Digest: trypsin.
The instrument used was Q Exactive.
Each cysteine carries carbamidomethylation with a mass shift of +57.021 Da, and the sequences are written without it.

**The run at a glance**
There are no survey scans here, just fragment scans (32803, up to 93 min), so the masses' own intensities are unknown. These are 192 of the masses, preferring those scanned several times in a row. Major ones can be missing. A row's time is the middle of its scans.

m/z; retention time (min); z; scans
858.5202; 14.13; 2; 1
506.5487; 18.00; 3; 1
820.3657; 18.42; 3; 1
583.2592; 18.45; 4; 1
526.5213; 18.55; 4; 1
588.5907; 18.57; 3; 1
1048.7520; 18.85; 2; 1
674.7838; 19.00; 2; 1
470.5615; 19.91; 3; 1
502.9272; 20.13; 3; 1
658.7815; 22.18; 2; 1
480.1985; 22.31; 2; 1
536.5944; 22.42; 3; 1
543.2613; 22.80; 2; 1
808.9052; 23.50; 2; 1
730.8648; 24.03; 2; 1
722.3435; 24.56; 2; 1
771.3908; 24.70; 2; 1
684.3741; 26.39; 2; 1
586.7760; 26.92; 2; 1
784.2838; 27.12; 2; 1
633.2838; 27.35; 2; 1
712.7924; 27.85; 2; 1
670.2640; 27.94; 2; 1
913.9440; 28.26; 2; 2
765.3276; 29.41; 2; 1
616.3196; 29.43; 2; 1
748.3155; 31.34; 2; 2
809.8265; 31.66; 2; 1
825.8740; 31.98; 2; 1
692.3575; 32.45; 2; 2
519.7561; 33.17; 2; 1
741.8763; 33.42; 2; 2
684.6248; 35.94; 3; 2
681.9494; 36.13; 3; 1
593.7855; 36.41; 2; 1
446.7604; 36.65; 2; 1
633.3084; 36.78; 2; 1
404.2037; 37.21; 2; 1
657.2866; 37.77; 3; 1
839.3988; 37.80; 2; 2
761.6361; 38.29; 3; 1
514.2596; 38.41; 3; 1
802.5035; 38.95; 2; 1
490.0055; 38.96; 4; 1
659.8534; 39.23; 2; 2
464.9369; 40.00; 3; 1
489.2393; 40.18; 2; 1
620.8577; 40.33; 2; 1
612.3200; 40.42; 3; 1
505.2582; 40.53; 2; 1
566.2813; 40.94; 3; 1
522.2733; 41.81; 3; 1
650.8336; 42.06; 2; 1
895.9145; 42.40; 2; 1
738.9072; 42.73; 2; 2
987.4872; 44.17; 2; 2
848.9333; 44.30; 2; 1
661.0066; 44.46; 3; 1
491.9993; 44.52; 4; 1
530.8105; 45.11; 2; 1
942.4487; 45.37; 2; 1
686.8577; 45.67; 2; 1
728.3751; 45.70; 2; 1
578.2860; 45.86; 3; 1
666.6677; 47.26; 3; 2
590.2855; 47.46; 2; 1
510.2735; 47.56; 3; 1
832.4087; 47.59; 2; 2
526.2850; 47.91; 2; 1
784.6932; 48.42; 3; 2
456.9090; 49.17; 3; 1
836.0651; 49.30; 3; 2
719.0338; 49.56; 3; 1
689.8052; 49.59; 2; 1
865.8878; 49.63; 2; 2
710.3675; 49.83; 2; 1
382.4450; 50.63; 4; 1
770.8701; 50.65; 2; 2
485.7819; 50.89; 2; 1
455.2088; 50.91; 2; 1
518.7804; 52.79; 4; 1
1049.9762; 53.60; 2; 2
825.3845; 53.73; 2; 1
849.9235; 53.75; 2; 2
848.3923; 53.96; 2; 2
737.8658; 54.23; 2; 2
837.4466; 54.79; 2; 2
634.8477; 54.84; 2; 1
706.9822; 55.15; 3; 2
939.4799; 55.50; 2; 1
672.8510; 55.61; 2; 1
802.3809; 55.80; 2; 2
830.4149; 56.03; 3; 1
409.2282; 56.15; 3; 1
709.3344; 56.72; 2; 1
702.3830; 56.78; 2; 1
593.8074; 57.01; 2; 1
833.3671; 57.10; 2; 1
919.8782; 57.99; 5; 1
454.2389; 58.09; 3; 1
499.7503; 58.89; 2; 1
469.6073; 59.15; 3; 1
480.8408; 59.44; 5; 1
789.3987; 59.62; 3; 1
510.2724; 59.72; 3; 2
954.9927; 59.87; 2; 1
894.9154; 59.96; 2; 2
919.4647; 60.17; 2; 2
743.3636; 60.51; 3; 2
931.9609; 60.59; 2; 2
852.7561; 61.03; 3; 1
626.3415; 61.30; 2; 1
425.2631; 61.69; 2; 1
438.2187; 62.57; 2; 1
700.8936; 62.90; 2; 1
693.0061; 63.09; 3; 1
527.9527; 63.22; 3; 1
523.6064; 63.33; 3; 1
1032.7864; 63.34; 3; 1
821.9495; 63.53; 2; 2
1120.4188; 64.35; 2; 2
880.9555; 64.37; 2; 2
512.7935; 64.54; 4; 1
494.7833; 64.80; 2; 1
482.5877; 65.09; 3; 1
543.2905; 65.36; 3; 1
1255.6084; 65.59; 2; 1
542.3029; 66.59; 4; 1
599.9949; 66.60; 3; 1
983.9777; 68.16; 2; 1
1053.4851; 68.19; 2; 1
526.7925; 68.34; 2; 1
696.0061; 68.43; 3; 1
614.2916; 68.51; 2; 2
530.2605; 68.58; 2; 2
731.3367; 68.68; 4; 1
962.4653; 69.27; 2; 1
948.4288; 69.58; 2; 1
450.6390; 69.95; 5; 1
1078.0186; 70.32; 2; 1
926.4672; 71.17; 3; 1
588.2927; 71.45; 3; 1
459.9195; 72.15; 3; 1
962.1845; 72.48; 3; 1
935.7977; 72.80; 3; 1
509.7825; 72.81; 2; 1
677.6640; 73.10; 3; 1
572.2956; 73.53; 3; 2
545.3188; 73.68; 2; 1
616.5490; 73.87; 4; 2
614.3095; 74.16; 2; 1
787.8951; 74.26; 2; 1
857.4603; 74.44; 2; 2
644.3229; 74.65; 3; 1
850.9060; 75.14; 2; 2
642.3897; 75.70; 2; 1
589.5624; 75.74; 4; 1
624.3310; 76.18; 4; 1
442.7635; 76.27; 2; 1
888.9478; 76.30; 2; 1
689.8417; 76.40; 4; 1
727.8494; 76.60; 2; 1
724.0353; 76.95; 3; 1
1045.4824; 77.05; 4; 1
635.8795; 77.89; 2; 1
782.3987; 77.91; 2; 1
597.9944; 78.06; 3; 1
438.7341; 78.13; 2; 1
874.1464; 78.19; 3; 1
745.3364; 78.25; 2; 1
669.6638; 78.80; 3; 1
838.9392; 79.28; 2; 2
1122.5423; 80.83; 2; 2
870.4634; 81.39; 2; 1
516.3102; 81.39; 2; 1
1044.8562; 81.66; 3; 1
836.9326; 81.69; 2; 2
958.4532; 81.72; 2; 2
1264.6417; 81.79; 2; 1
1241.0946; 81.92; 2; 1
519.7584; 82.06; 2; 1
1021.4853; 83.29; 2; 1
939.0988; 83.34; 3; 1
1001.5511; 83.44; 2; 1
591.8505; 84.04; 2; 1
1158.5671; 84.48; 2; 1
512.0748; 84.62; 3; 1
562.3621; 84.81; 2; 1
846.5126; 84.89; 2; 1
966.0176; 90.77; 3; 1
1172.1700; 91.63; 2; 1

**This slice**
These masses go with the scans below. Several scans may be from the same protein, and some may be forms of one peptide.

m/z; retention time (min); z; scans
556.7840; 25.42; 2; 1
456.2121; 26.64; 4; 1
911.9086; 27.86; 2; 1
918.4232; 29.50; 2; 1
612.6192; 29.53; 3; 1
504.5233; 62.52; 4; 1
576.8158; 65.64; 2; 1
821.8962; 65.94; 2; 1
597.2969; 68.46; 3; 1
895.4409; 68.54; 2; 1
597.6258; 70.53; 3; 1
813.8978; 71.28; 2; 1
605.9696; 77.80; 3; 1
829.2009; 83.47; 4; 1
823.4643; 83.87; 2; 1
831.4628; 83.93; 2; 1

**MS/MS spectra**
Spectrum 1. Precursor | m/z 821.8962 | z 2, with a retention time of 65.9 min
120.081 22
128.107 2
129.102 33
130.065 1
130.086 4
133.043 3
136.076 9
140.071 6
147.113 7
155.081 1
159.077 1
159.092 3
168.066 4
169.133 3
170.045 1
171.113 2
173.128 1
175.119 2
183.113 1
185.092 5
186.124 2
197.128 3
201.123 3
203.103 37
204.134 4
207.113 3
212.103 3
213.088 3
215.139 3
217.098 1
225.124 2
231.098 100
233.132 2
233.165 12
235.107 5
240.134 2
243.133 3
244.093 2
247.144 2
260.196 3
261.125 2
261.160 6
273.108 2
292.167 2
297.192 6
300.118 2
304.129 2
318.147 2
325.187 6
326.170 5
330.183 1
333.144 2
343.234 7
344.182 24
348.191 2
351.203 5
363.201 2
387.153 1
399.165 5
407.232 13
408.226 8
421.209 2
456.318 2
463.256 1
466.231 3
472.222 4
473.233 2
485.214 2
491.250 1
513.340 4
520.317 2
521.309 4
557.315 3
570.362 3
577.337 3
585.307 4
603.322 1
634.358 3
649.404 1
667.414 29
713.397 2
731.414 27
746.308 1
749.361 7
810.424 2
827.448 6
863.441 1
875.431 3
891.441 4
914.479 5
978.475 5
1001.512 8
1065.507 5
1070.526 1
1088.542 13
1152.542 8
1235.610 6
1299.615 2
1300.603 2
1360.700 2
ID: TELFSSSCPGGIM(ox)LK (confidence 0.99)
Identified fragments: immonium F (120.081), y(1)-H2O (129.102), y(1)-NH3 (130.086), immonium C(cam) (133.043), y(1) (147.113), int(PG) (155.081), int(GI) (171.113), a(2) (203.103), int(FS-CO) (207.113), int(PGG) (212.103), b(2)-H2O (213.088), int(EL-CO) (215.139), int(FS-H2O) (217.098), int(EL-H2O) (225.124), b(2) (231.098), int(IM(ox)-CO) (233.132), int(LF-CO) (233.165), int(FS) (235.107), int(EL) (243.133), y(2) (260.196), int(IM(ox)) (261.125), int(LF) (261.160), int(GIM(ox)) (318.147), int(PGGI) (325.187), b(3)-H2O (326.170), int(LFS-H2O) (330.183), y(3)-CH4SO (343.234), b(3) (344.182), int(LFS) (348.191), y(3) (407.232), y(4)-CH4SO (456.318), a(4) (463.256), int(PGGIM(ox)) (472.222), b(4)-H2O (473.233), b(4) (491.250), y(5)-CH4SO (513.340), y(4) (520.317), y(6)-CH4SO (570.362), y(5) (577.337), int(PGGIM(ox)L) (585.307), y(6) (634.358), y(7)-CH4SO (667.414), y(7) (731.414), y(8)-CH4SO (827.448), y(8) (891.441), y(9)-CH4SO (914.479), y(9) (978.475), y(10)-CH4SO (1001.512), y(10) (1065.507), y(11)-CH4SO (1088.542), y(11) (1152.542), y(12)-CH4SO (1235.610), y(12) (1299.615)
Looks chimeric with: YKEEDDLPWDFGK/2 at m/z 821.37, with y(2) (204.134), b(2) (292.167), y(3) (351.203), b(3) (421.209), y(4) (466.231), y(6) (749.361)

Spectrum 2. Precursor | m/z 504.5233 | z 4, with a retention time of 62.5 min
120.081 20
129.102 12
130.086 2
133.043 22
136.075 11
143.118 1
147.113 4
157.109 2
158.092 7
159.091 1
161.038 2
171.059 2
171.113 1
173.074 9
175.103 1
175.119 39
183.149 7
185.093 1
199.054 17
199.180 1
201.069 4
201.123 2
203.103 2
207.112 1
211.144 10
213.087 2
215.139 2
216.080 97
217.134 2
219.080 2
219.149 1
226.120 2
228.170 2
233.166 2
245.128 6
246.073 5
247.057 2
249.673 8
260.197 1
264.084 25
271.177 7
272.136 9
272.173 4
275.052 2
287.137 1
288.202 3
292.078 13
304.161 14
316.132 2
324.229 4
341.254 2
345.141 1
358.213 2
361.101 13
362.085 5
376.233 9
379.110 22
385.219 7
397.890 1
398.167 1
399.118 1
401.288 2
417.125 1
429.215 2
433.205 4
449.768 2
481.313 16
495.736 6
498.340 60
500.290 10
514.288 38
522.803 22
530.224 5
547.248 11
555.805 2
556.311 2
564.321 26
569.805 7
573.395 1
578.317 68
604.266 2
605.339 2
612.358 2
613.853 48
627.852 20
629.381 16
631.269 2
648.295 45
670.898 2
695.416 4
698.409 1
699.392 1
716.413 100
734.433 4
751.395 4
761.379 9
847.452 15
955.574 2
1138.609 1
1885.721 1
ID: RDLPIRFEQVITNEER (confidence 0.99)
Identified fragments: immonium F (120.081), y(1)-H2O (157.109), y(1)-NH3 (158.092), y(1) (175.119), b(2) (272.136), y(2)-NH3 (287.137), y(2) (304.161), int(LPI) (324.229), int(TNE) (345.141), b(6)^2+ (376.233), b(3) (385.219), y(3) (433.205), b(7)^2+ (449.768), b(8)^2+ (514.288), y(4)-NH3 (530.224), y(4) (547.248), b(9)-NH3^2+ (569.805), b(9)^2+ (578.317), b(10)^2+ (627.852), y(5)-NH3 (631.269), y(5) (648.295), b(6)-NH3 (734.433), y(6) (761.379), b(14)-H2O^2+ (847.452), b(9)-NH3 (1138.609)
Looks chimeric with: CMSMPLLR/2 at m/z 504.25, with y(2) (288.202), b(2) (292.078), b(3) (379.110), y(3) (401.288), y(4) (498.340), y(5) (629.381), y(6) (716.413)

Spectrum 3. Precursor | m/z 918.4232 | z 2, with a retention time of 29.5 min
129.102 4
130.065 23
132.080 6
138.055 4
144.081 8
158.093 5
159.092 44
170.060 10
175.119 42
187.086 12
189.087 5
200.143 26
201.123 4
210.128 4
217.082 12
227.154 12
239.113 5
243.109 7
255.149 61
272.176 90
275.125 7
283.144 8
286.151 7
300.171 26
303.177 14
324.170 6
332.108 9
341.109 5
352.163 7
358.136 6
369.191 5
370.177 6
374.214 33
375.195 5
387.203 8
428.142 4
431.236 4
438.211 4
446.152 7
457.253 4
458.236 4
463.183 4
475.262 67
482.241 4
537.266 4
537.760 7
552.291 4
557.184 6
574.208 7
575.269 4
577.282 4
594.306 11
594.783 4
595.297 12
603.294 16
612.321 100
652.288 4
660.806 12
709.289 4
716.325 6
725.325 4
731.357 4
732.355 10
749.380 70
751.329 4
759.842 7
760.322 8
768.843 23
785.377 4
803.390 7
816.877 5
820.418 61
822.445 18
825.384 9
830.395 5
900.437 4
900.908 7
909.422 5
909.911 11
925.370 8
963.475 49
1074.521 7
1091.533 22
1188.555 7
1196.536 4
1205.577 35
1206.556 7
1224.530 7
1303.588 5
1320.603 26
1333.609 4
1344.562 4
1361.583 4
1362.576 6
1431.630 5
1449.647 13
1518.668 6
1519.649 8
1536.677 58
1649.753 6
ID: WLSEDNQE(me)AHHTAQR (confidence 0.90)
Identified fragments: y(1)-NH3 (158.093), immonium W (159.092), y(1) (175.119), int(SE-CO) (189.087), int(LS) (201.123), int(SE) (217.082), int(HT) (239.113), int(NQ) (243.109), a(2) (272.176), int(HH) (275.125), y(2)-NH3 (286.151), b(2) (300.171), y(2) (303.177), int(SED) (332.108), int(E(me)AH) (352.163), int(DNQ) (358.136), b(3)-H2O (369.191), y(3) (374.214), b(3) (387.203), int(HTAQ) (438.211), int(SEDN) (446.152), y(4)-H2O (457.253), y(4)-NH3 (458.236), y(4) (475.262), y(8)^2+ (482.241), y(9)-H2O^2+ (537.266), y(9)-NH3^2+ (537.760), y(5)-H2O (594.306), y(10)-NH3^2+ (594.783), y(5)-NH3 (595.297), y(10)^2+ (603.294), y(5) (612.321), y(11)-NH3^2+ (652.288), y(11)^2+ (660.806), y(12)-H2O^2+ (716.325), y(12)^2+ (725.325), y(6)-NH3 (732.355), y(6) (749.380), y(13)-H2O^2+ (759.842), y(13)^2+ (768.843), y(7)-NH3 (803.390), y(14)-NH3^2+ (816.877), y(7) (820.418), y(14)^2+ (825.384), p-H2O^2+ (909.422), p-NH3^2+ (909.911), y(8) (963.475), y(9) (1091.533), y(10)-NH3 (1188.555), a(10) (1196.536), y(10) (1205.577), b(10) (1224.530), y(11)-NH3 (1303.588), y(11) (1320.603), b(11)-NH3 (1344.562), b(11) (1361.583), b(11) isotope (1362.576), y(12)-H2O (1431.630), y(12) (1449.647), y(13)-H2O (1518.668), y(13)-NH3 (1519.649), y(13) (1536.677), y(14) (1649.753)

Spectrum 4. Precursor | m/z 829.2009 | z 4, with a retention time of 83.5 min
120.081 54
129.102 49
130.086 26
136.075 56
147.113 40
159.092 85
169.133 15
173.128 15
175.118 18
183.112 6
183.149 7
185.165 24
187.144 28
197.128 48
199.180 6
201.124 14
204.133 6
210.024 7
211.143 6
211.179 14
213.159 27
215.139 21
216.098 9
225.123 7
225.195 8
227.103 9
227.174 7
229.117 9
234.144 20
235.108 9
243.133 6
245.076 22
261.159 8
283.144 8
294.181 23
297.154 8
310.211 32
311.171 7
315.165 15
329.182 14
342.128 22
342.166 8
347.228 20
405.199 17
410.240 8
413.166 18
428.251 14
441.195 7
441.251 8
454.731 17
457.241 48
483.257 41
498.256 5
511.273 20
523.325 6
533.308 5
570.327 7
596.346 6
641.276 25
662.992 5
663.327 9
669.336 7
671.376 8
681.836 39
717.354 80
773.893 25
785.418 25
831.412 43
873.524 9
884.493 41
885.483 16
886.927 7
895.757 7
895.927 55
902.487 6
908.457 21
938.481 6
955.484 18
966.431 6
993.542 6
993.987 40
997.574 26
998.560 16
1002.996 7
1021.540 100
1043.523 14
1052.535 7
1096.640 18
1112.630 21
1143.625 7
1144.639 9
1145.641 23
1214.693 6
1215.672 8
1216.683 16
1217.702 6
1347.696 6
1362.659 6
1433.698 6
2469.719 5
ID: TEGHIRDVLPEDAIDELTVLVLVNTIYFK at M+1 (confidence 0.99)
Identified fragments: immonium F (120.081), y(1)-H2O (129.102), y(1)-NH3 (130.086), immonium Y (136.075), y(1) (147.113), int(TV-CO) (173.128), int(TV-H2O) (183.112), int(LP-CO) (183.149), int(VL-CO) (185.165), int(LT-CO) (187.144), int(LT-H2O) (197.128), int(TV) (201.124), int(LP) (211.143), int(VL) (213.159), int(LT) (215.139), int(NT) (216.098), int(EL-H2O) (225.123), int(PE) (227.103), int(ID) (229.117), int(EL) (243.133), int(ED) (245.076), y(2) (294.181), int(VNT-H2O) (297.154), int(VLP) (310.211), int(NTI-H2O) (311.171), int(VNT) (315.165), int(NTI) (329.182), int(PED) (342.128), b(7)^2+ (405.199), int(PEDA) (413.166), int(LVNT) (428.251), b(8)^2+ (454.731), y(3) (457.241), b(9)^2+ (511.273), y(4) (570.327), int(PEDAID) (641.276), y(5) (671.376), b(12)^2+ (681.836), b(13)^2+ (717.354), b(14)^2+ (773.893), y(6) (785.418), b(15)^2+ (831.412), y(7) (884.493), b(16)-H2O^2+ (886.927), b(16)^2+ (895.927), b(8) (908.457), a(9) (993.542), b(18)-H2O^2+ (993.987), y(8) (997.574), b(18)^2+ (1002.996), b(9) (1021.540), b(19)-H2O^2+ (1043.523), b(19)^2+ (1052.535), y(9) (1096.640), b(12) (1362.659), b(13) (1433.698)

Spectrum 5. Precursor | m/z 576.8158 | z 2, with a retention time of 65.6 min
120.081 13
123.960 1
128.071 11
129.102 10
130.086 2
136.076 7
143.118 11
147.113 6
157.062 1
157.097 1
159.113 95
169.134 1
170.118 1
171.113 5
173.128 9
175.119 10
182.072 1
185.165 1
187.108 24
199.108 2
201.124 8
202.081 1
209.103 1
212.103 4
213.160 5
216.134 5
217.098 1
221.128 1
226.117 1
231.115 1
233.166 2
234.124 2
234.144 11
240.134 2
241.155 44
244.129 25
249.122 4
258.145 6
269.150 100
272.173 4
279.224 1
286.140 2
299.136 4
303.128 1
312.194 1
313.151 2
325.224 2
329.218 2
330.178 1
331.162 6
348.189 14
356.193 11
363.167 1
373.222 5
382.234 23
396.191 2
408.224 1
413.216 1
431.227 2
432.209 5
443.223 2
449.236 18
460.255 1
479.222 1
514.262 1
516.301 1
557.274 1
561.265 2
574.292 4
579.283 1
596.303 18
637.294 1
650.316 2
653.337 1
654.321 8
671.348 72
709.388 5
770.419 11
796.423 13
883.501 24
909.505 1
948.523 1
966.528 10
ID: SVGLSIFTNSK (confidence 0.99)
Identified fragments: immonium F (120.081), y(1)-H2O (129.102), y(1)-NH3 (130.086), y(1) (147.113), a(2) (159.113), b(2) (187.108), a(3) (216.134), b(3)-H2O (226.117), y(2) (234.144), int(GLS-H2O) (240.134), b(3) (244.129), int(GLS) (258.145), int(TNS) (303.128), y(3)-H2O (330.178), y(3)-NH3 (331.162), y(3) (348.189), int(FTN) (363.167), y(4)-H2O (431.227), y(4)-NH3 (432.209), y(4) (449.236), y(5)-NH3 (579.283), y(5) (596.303), y(6) (709.388), y(7) (796.423), y(8) (909.505), y(9)-H2O (948.523), y(9) (966.528)

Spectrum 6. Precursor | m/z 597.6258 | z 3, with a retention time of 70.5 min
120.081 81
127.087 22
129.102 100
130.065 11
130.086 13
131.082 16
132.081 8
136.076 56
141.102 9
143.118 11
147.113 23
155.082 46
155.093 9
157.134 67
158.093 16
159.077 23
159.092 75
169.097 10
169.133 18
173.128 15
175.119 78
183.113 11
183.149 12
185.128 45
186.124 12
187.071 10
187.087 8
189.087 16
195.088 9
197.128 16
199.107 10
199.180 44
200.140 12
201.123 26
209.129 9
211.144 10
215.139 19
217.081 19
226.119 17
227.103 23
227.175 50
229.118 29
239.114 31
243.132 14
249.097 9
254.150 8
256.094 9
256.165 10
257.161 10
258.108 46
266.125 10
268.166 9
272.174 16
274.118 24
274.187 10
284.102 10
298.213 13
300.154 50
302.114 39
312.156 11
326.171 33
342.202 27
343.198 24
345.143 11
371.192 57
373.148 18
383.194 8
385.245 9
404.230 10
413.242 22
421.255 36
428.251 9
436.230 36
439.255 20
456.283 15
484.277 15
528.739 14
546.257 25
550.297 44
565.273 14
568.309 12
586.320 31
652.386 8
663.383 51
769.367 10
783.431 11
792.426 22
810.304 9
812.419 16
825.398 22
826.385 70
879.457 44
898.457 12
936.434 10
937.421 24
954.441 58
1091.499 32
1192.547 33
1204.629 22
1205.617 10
ID: IADWLTHQGGFQ(deam)GGFR (confidence 0.99)
Identified fragments: immonium F (120.081), a(2) (157.134), y(1)-NH3 (158.093), immonium W (159.092), y(1) (175.119), b(2) (185.128), b(3) (300.154), int(ADW) (373.148), y(4) (436.230), y(10)^2+ (546.257), y(5) (565.273), y(7) (769.367), y(8) (826.385), y(9)-NH3 (937.421), y(9) (954.441), y(10) (1091.499), y(11) (1192.547)

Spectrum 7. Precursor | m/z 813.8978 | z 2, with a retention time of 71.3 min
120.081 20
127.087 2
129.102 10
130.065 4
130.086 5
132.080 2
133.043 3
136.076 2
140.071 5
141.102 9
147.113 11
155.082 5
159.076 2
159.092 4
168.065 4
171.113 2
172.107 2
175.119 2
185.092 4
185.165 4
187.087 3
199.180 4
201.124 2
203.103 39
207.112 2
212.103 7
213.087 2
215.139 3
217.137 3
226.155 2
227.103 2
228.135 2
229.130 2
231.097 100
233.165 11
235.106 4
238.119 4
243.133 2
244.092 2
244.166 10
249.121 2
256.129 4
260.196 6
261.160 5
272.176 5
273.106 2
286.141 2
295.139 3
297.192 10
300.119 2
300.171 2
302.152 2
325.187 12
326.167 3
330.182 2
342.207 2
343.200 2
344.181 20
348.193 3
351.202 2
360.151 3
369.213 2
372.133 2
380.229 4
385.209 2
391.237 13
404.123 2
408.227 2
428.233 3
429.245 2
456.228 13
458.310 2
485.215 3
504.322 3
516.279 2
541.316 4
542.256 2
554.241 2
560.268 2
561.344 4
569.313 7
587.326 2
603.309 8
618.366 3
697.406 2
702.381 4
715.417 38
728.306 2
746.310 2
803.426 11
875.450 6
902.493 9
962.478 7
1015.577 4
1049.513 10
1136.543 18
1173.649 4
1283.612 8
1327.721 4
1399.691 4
Relative to scan 1, this peptide measures about 16.00 Da lighter. The peaks in common include that scan's b(2), b(3), y(1) and y(2). Shifted by that mass: scan 1's y(3) to 391.237, y(4) to 504.322, y(5) to 561.344, y(6) to 618.366, y(7) to 715.417.
ID: TELFSSSCPGGIMLK (confidence 0.99)
Identified fragments: immonium F (120.081), int(PG-CO) (127.087), y(1)-H2O (129.102), y(1)-NH3 (130.086), immonium C(cam) (133.043), y(1) (147.113), int(PG) (155.082), int(GI) (171.113), a(2) (203.103), int(FS-CO) (207.112), int(PGG) (212.103), b(2)-H2O (213.087), int(EL-CO) (215.139), int(GGI) (228.135), b(2) (231.097), int(LF-CO) (233.165), int(FS) (235.106), int(EL) (243.133), y(2) (260.196), int(LF) (261.160), int(GIM) (302.152), int(PGGI) (325.187), b(3)-H2O (326.167), int(LFS-H2O) (330.182), b(3) (344.181), int(LFS) (348.193), int(CPGG) (372.133), y(3) (391.237), int(PGGIM) (456.228), y(4) (504.322), b(5)-H2O (560.268), y(5) (561.344), int(PGGIML) (569.313), y(6) (618.366), y(7) (715.417), y(8) (875.450), y(9) (962.478), y(10) (1049.513), y(11) (1136.543), y(12) (1283.612)

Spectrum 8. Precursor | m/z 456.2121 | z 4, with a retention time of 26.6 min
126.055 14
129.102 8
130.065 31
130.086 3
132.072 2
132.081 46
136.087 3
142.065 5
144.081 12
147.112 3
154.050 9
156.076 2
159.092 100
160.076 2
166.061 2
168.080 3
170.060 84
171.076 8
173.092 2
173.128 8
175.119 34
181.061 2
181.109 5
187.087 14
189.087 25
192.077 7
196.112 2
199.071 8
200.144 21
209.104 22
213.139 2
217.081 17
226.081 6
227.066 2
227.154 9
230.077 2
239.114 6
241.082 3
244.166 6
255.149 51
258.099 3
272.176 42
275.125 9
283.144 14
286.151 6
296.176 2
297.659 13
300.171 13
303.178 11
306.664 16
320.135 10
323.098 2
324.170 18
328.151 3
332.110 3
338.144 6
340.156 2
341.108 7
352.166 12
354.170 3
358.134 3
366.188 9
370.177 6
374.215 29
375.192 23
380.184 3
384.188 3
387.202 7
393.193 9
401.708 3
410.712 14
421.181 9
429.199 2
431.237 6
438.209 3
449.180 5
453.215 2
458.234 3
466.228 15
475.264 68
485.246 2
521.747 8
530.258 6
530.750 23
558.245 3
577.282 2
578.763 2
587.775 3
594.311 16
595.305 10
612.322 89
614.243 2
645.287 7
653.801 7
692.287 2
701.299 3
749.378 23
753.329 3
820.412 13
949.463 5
Compared with scan 3, this peptide measures about 14.01 Da lighter. Recurring here: that scan's b(3), y(1), y(2), y(3), y(4), y(5), y(6) and y(7). Moved by the same mass, divided by the ion's charge: scan 3's y(8) to 949.463, y(11)^2+ to 653.801.
ID: WLSEDNQEAHHTAQR (confidence 0.99)
Identified fragments: immonium W (159.092), int(TA) (173.092), y(1) (175.119), int(AH-CO) (181.109), int(SE-CO) (189.087), int(SE-H2O) (199.071), int(AH) (209.104), int(SE) (217.081), int(DN) (230.077), int(HT) (239.114), a(2) (272.176), int(HH) (275.125), y(2)-NH3 (286.151), y(5)-H2O^2+ (297.659), b(2) (300.171), y(2) (303.178), y(5)^2+ (306.664), int(EAH-H2O) (320.135), int(SED) (332.110), int(EAH) (338.144), int(DNQ) (358.134), y(6)-H2O^2+ (366.188), y(3) (374.215), y(6)^2+ (375.192), b(3) (387.202), y(7)-H2O^2+ (401.708), y(7)^2+ (410.712), int(HTAQ) (438.209), y(4)-NH3 (458.234), y(8)-H2O^2+ (466.228), y(4) (475.264), y(9)-H2O^2+ (530.258), y(9)-NH3^2+ (530.750), y(10)-NH3^2+ (587.775), y(5)-H2O (594.311), y(5) (612.322), y(11)-NH3^2+ (645.287), y(11)^2+ (653.801), y(6) (749.378), y(13)-NH3^2+ (753.329), y(7) (820.412), y(8) (949.463)

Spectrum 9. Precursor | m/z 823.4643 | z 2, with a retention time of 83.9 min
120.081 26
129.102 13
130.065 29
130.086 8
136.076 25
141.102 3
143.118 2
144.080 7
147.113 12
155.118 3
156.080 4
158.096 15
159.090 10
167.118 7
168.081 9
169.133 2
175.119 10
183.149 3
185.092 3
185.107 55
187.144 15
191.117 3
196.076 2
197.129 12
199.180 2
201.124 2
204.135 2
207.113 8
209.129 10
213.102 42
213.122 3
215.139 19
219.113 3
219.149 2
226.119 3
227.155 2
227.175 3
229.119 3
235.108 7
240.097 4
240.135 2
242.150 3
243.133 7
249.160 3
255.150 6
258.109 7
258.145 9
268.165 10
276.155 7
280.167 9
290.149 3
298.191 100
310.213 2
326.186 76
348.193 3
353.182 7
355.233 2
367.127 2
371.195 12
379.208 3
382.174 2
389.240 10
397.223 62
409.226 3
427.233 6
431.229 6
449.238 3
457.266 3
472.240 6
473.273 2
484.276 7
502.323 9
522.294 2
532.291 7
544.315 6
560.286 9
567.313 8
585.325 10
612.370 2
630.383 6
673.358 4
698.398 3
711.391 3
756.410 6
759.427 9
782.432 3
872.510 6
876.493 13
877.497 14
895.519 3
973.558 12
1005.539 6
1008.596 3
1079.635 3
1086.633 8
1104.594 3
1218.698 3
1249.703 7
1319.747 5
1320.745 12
ID: (+26)-LWAYLTIEQLLEK (confidence 0.85)
Identified fragments: y(1)-H2O (129.102), y(1)-NH3 (130.086), immonium Y (136.076), y(1) (147.113), immonium W (159.090), int(LT-CO) (187.144), int(LT-H2O) (197.129), int(LL-CO) (199.180), int(AY-CO) (207.113), int(LT) (215.139), int(LL) (227.175), int(AY) (235.108), int(EQ-H2O) (240.097), int(QL) (242.150), int(IE) (243.133), int(EQ) (258.109), y(2)-H2O (258.145), y(2) (276.155), a(2) (298.191), b(2) (326.186), int(AYL) (348.193), int(IEQ-H2O) (353.182), int(QLL) (355.233), int(IEQ) (371.195), b(3)-H2O (379.208), y(3) (389.240), b(3) (397.223), int(AYLT) (449.238), int(LTIE) (457.266), int(TIEQ) (472.240), int(IEQL) (484.276), y(4) (502.323), a(4) (532.291), b(4) (560.286), y(5)-H2O (612.370), y(5) (630.383), b(6)-H2O (756.410), y(6) (759.427), y(7) (872.510), y(8) (973.558), y(9) (1086.633), y(10) (1249.703), y(11) (1320.745)

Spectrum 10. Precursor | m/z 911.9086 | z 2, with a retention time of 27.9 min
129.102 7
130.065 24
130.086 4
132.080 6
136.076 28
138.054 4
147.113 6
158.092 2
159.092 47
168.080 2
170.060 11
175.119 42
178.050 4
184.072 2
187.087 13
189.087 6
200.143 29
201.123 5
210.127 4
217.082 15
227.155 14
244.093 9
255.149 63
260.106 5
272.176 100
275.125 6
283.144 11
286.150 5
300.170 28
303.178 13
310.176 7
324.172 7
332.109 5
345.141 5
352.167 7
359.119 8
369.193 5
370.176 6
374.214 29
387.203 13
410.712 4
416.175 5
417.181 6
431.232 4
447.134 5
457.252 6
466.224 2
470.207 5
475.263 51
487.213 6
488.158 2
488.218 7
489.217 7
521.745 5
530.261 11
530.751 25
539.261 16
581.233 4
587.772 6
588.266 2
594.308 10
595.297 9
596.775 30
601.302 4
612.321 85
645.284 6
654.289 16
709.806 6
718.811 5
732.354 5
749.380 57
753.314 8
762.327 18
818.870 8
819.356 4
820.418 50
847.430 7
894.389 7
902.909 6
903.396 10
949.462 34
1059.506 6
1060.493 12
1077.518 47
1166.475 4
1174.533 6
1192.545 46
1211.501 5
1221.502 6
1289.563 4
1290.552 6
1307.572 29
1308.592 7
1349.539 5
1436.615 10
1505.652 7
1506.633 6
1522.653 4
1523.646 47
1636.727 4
Relative to scan 8, this peptide measures about 0.98 Da heavier. Shared peaks include scan 8's y(2), y(3), y(4), y(5), y(6), y(7), y(7)^2+ and y(8). Shifted by that mass, divided by the ion's charge: that scan's y(11)^2+ to 654.289.
ID: WLSEDN(deam)QEAHHTAQR (confidence 0.99)
Identified fragments: y(1)-NH3 (158.092), immonium W (159.092), y(1) (175.119), int(SE-CO) (189.087), int(LS) (201.123), int(SE) (217.082), int(N(deam)Q) (244.093), a(2) (272.176), int(HH) (275.125), y(2)-NH3 (286.150), b(2) (300.170), y(2) (303.178), int(SED) (332.109), int(DN(deam)Q) (359.119), b(3)-H2O (369.193), y(3) (374.214), b(3) (387.203), y(7)^2+ (410.712), int(SEDN(deam)) (447.134), y(4)-H2O (457.252), y(8)-H2O^2+ (466.224), y(4) (475.263), y(9)-H2O^2+ (530.261), y(9)-NH3^2+ (530.751), y(9)^2+ (539.261), y(10)-H2O^2+ (587.772), y(10)-NH3^2+ (588.266), y(5)-H2O (594.308), y(5)-NH3 (595.297), y(10)^2+ (596.775), y(5) (612.321), y(11)-H2O^2+ (645.284), y(11)^2+ (654.289), y(12)-H2O^2+ (709.806), y(12)^2+ (718.811), y(6)-NH3 (732.354), y(6) (749.380), y(13)-H2O^2+ (753.314), y(13)^2+ (762.327), y(14)^2+ (818.870), y(7) (820.418), p-H2O^2+ (902.909), p-NH3^2+ (903.396), y(8) (949.462), y(9)-H2O (1059.506), y(9)-NH3 (1060.493), y(9) (1077.518), y(10)-H2O (1174.533), y(10) (1192.545), b(10) (1211.501), y(11)-H2O (1289.563), y(11)-NH3 (1290.552), y(11) (1307.572), y(12) (1436.615), y(13)-NH3 (1506.633), y(13) (1523.646), y(14) (1636.727)

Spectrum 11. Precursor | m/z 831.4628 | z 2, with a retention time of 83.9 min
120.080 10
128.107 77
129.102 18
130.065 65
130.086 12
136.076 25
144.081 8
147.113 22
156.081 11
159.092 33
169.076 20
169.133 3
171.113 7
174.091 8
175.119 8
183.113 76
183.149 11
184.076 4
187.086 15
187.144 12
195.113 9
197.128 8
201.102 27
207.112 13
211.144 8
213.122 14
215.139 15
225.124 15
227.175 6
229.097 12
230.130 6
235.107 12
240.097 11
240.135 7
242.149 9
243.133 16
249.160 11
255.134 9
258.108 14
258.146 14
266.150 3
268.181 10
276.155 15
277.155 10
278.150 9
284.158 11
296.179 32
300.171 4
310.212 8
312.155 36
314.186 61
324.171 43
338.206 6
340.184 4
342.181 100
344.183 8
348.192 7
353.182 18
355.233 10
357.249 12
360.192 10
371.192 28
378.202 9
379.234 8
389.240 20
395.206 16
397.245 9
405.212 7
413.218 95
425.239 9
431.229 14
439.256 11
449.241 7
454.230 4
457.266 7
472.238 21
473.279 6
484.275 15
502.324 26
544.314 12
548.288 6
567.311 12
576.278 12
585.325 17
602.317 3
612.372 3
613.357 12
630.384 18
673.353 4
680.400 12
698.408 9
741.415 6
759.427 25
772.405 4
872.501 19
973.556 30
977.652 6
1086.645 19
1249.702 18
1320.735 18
Compared with scan 9, this peptide measures about 16.00 Da heavier. Recurring here: that scan's y(4), y(5), y(6), y(7), y(8), y(9), y(10) and y(11). Shifted by that mass: scan 9's b(2) to 342.181, b(3) to 413.218, b(4) to 576.278.
ID: (ac)-LWAYLTIEQLLEK (confidence 0.85)
Identified fragments: a(1) (128.107), y(1)-H2O (129.102), y(1)-NH3 (130.086), immonium Y (136.076), y(1) (147.113), immonium W (159.092), int(LT-CO) (187.144), int(LT-H2O) (197.128), int(AY-CO) (207.112), int(LT) (215.139), int(IE-H2O) (225.124), int(LL) (227.175), int(AY) (235.107), int(EQ-H2O) (240.097), int(QL) (242.149), int(IE) (243.133), int(YL-CO) (249.160), int(EQ) (258.108), y(2)-H2O (258.146), y(2) (276.155), int(YL) (277.155), a(2) (314.186), b(2)-H2O (324.171), b(2) (342.181), int(TIE) (344.183), int(AYL) (348.192), int(IEQ-H2O) (353.182), int(QLL) (355.233), int(YLT-H2O) (360.192), int(IEQ) (371.192), int(YLT) (378.202), y(3) (389.240), b(3)-H2O (395.206), b(3) (413.218), int(AYLT) (449.241), int(LTIE) (457.266), int(TIEQ) (472.238), int(IEQL) (484.275), y(4) (502.324), a(4) (548.288), b(4) (576.278), y(5)-H2O (612.372), y(5)-NH3 (613.357), y(5) (630.384), y(6)-H2O (741.415), y(6) (759.427), b(6)-H2O (772.405), y(7) (872.501), y(8) (973.556), y(9) (1086.645), y(10) (1249.702), y(11) (1320.735)

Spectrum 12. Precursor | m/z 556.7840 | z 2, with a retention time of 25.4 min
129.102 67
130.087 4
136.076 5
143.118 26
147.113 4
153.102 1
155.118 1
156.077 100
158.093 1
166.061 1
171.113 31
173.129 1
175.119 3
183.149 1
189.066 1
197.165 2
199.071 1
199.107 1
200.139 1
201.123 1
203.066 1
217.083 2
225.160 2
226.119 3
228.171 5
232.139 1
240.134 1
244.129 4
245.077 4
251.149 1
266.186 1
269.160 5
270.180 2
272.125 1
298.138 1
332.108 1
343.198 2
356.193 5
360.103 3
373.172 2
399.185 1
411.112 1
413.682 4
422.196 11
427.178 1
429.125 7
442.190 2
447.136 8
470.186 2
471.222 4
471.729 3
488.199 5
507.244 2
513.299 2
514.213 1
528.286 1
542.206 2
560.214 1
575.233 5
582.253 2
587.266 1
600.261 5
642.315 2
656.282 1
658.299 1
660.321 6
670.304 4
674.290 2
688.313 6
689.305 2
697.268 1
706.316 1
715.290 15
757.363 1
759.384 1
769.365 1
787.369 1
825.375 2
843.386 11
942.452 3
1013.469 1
ID: VAVKDEDSIH (confidence 0.99)
Identified fragments: a(2) (143.118), b(2)-H2O (153.102), y(1) (156.077), b(2) (171.113), int(SI-CO) (173.129), int(SI) (201.123), int(DS) (203.066), int(DE-CO) (217.083), int(VK) (228.171), int(KD) (244.129), int(DE) (245.077), y(2)-H2O (251.149), y(2) (269.160), b(3) (270.180), int(EDS) (332.108), int(VKD) (343.198), y(3) (356.193), int(DED) (360.103), int(KDE) (373.172), y(7)-NH3^2+ (413.682), y(7)^2+ (422.196), int(DEDS) (447.136), y(4) (471.222), y(8)^2+ (471.729), int(KDED) (488.199), y(9)^2+ (507.244), b(5) (513.299), y(5)-H2O (582.253), y(5) (600.261), y(6)-H2O (697.268), y(6) (715.290), b(7) (757.363), y(7)-H2O (825.375), y(7) (843.386), y(8) (942.452)

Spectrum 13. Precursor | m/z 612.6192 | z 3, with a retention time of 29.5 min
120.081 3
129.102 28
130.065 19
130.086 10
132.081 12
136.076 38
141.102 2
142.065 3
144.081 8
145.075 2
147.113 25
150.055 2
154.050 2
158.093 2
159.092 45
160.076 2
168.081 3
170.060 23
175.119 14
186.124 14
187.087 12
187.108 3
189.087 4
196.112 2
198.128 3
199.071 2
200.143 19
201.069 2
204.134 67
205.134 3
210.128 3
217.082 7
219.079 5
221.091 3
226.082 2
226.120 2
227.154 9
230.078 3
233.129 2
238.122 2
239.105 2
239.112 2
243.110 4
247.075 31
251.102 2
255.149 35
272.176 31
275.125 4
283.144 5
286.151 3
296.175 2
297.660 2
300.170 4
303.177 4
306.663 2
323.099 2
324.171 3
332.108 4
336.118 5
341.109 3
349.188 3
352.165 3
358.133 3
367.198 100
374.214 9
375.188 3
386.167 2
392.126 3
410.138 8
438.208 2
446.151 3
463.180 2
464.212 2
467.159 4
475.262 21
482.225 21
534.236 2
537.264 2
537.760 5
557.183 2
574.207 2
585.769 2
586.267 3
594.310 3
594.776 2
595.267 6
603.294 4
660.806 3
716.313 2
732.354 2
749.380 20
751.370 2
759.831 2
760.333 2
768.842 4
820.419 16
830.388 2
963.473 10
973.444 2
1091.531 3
The same neutral mass as scan 3, in a different charge state and at about the same time. The peaks in common include scan 3's y(4), y(6), y(7), y(8), y(9), y(10)^2+, y(11)^2+ and y(13)^2+.
ID: WLSEDNQE(me)AHHTAQR (confidence 0.90)
Identified fragments: y(1)-NH3 (158.093), immonium W (159.092), y(1) (175.119), a(2) (272.176), y(2)-NH3 (286.151), y(5)-H2O^2+ (297.660), b(2) (300.170), y(2) (303.177), y(5)^2+ (306.663), int(SED) (332.108), int(DNQ) (358.133), y(3) (374.214), int(NQE(me)) (386.167), int(HTAQ) (438.208), int(SEDN) (446.151), y(4) (475.262), y(9)-H2O^2+ (537.264), y(9)-NH3^2+ (537.760), y(5)-H2O (594.310), y(10)-NH3^2+ (594.776), y(10)^2+ (603.294), y(11)^2+ (660.806), y(6)-NH3 (732.354), y(6) (749.380), y(13)-H2O^2+ (759.831), y(13)-NH3^2+ (760.333), y(13)^2+ (768.842), y(7) (820.419), y(8) (963.473), y(9) (1091.531)

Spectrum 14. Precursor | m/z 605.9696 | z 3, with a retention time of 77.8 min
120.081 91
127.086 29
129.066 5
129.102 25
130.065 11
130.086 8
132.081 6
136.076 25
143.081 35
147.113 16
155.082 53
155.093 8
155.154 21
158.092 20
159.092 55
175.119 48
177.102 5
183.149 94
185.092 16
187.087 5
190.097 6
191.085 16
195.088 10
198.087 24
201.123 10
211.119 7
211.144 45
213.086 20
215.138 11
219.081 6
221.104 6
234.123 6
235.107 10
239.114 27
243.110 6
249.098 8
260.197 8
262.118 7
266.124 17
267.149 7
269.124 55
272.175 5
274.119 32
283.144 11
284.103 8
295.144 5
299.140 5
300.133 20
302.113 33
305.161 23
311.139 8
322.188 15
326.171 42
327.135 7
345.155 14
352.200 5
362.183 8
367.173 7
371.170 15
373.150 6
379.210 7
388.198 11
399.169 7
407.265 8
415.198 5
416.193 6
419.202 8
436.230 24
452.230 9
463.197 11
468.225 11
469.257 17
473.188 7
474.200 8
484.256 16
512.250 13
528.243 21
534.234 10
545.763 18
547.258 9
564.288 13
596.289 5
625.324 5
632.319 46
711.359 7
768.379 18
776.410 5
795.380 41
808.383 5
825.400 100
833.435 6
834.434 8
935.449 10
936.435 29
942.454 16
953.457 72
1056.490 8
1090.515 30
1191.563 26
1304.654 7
ID: (+26)-IADWLTHQGGFQGGFR (confidence 0.90)
Identified fragments: immonium F (120.081), y(1)-NH3 (158.092), immonium W (159.092), y(1) (175.119), a(2) (183.149), int(TH-CO) (211.119), b(2) (211.144), int(LT) (215.138), int(TH-H2O) (221.104), int(TH) (239.114), int(QGG) (243.110), int(GGF) (262.118), int(HQ) (266.124), int(DW-CO) (274.119), int(DW) (302.113), y(2)-NH3 (305.161), y(2) (322.188), b(3) (326.171), int(LTH) (352.200), y(3)-NH3 (362.183), int(THQ) (367.173), int(ADW) (373.150), y(3) (379.210), int(DWL) (415.198), y(4)-NH3 (419.202), y(4) (436.230), a(4) (484.256), b(4) (512.250), y(10)^2+ (545.763), y(5)-NH3 (547.258), y(5) (564.288), y(11)^2+ (596.289), y(6) (711.359), y(7) (768.379), y(8) (825.400), y(9)-NH3 (936.435), y(9) (953.457), y(10) (1090.515), y(11) (1191.563), y(12) (1304.654)

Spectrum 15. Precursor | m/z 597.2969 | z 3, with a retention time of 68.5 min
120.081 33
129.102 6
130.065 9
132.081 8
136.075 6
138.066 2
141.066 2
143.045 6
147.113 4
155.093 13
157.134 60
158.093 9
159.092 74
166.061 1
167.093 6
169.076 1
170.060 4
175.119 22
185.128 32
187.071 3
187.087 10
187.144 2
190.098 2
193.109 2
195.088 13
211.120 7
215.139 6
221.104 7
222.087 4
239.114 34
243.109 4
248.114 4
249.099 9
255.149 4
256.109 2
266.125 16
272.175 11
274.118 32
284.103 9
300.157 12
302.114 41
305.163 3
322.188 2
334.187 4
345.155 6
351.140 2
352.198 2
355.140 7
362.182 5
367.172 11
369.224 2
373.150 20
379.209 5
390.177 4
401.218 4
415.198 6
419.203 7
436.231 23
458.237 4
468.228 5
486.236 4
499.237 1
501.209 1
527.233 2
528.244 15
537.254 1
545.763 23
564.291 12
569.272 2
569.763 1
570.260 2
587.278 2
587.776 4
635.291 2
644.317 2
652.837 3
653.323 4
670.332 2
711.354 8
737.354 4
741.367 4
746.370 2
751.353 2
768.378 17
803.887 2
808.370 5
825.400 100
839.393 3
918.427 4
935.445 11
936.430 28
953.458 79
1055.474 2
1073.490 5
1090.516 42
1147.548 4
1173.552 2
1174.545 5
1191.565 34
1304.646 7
Against scan 6, this peptide measures about 0.99 Da lighter. The peaks in common include scan 6's b(2), b(3), y(1) and y(4). Moved by the same mass: that scan's y(5) to 564.291, y(7) to 768.378, y(8) to 825.400, y(9) to 953.458, y(10) to 1090.516.
ID: IADWLTHQGGFQGGFR (confidence 0.99)
Identified fragments: immonium F (120.081), a(2) (157.134), y(1)-NH3 (158.093), immonium W (159.092), y(1) (175.119), b(2) (185.128), int(AD) (187.071), int(LT-CO) (187.144), int(TH-CO) (211.120), int(LT) (215.139), int(TH-H2O) (221.104), int(TH) (239.114), int(QGG) (243.109), int(HQ) (266.125), int(DW-CO) (274.118), b(3) (300.157), int(DW) (302.114), y(2)-NH3 (305.163), y(2) (322.188), int(LTH-H2O) (334.187), int(LTH) (352.198), y(3)-NH3 (362.182), int(THQ) (367.172), int(ADW) (373.150), y(3) (379.209), int(QGGF) (390.177), int(WLT) (401.218), int(DWL) (415.198), y(4)-NH3 (419.203), y(4) (436.231), a(4) (458.237), b(4)-H2O (468.228), b(4) (486.236), y(10)-NH3^2+ (537.254), y(10)^2+ (545.763), y(5) (564.291), y(11)-H2O^2+ (587.278), y(11)-NH3^2+ (587.776), y(12)-NH3^2+ (644.317), y(6) (711.354), y(13)-NH3^2+ (737.354), y(7)-NH3 (751.353), y(7) (768.378), y(8)-NH3 (808.370), y(8) (825.400), y(9)-NH3 (936.430), y(9) (953.458), y(10)-NH3 (1073.490), y(10) (1090.516), y(11)-H2O (1173.552), y(11)-NH3 (1174.545), y(11) (1191.565), y(12) (1304.646)

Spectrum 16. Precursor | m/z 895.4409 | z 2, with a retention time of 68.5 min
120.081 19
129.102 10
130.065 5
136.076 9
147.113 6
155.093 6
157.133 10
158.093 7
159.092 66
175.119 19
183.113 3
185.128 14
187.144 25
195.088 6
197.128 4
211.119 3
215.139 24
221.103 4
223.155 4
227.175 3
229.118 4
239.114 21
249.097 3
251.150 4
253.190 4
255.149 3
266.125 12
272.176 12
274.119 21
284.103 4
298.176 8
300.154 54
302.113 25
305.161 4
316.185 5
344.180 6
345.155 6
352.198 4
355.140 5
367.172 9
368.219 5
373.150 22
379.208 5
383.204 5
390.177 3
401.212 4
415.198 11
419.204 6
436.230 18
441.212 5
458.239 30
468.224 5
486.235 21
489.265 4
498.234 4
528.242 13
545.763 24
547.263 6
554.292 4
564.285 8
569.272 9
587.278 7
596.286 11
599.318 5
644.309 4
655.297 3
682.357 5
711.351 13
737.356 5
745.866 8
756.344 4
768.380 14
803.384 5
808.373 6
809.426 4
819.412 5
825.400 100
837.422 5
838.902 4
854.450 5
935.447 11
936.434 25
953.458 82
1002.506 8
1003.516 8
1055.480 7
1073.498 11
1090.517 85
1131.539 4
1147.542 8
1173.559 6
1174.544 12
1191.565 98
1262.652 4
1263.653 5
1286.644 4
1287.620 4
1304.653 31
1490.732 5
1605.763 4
Same neutral mass as scan 15, in a different charge state and at about the same time. The peaks in common include that scan's y(6), y(7), y(8), y(9), y(10), y(10)^2+, y(11) and y(12).
ID: IADWLTHQGGFQGGFR (confidence 0.99)
Identified fragments: immonium F (120.081), a(2) (157.133), y(1)-NH3 (158.093), immonium W (159.092), y(1) (175.119), b(2) (185.128), int(LT-CO) (187.144), int(LT-H2O) (197.128), int(TH-CO) (211.119), int(LT) (215.139), int(TH-H2O) (221.103), int(TH) (239.114), int(HQ) (266.125), int(DW-CO) (274.119), b(3) (300.154), int(DW) (302.113), y(2)-NH3 (305.161), int(LTH) (352.198), int(THQ) (367.172), int(ADW) (373.150), y(3) (379.208), int(QGGF) (390.177), int(DWL) (415.198), y(4)-NH3 (419.204), y(4) (436.230), a(4) (458.239), b(4)-H2O (468.224), b(4) (486.235), y(10)^2+ (545.763), y(5)-NH3 (547.263), y(5) (564.285), y(11)-H2O^2+ (587.278), y(11)^2+ (596.286), b(5) (599.318), y(12)-NH3^2+ (644.309), b(6)-H2O (682.357), y(6) (711.351), y(13)-NH3^2+ (737.356), y(13)^2+ (745.866), y(7) (768.380), y(14)^2+ (803.384), a(7) (809.426), b(7)-H2O (819.412), y(8) (825.400), b(7) (837.422), y(15)^2+ (838.902), y(9)-NH3 (936.434), y(9) (953.458), y(10)-NH3 (1073.498), y(10) (1090.517), y(11)-H2O (1173.559), y(11)-NH3 (1174.544), y(11) (1191.565), y(12)-H2O (1286.644), y(12)-NH3 (1287.620), y(12) (1304.653), y(13) (1490.732), y(14) (1605.763)

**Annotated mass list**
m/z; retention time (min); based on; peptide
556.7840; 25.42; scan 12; VAVKDEDSIH
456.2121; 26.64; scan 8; WLSEDNQEAHHTAQR
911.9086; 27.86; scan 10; WLSEDN(deam)QEAHHTAQR
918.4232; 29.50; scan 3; WLSEDNQE(me)AHHTAQR
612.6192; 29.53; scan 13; WLSEDNQE(me)AHHTAQR
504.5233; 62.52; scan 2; RDLPIRFEQVITNEER
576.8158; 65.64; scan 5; SVGLSIFTNSK
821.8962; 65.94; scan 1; TELFSSSCPGGIM(ox)LK
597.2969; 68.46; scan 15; IADWLTHQGGFQGGFR
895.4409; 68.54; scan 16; IADWLTHQGGFQGGFR
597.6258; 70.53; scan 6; IADWLTHQGGFQ(deam)GGFR
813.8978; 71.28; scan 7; TELFSSSCPGGIMLK
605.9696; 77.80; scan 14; (+26)-IADWLTHQGGFQGGFR
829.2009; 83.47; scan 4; TEGHIRDVLPEDAIDELTVLVLVNTIYFK at M+1
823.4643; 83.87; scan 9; (+26)-LWAYLTIEQLLEK
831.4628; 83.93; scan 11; (ac)-LWAYLTIEQLLEK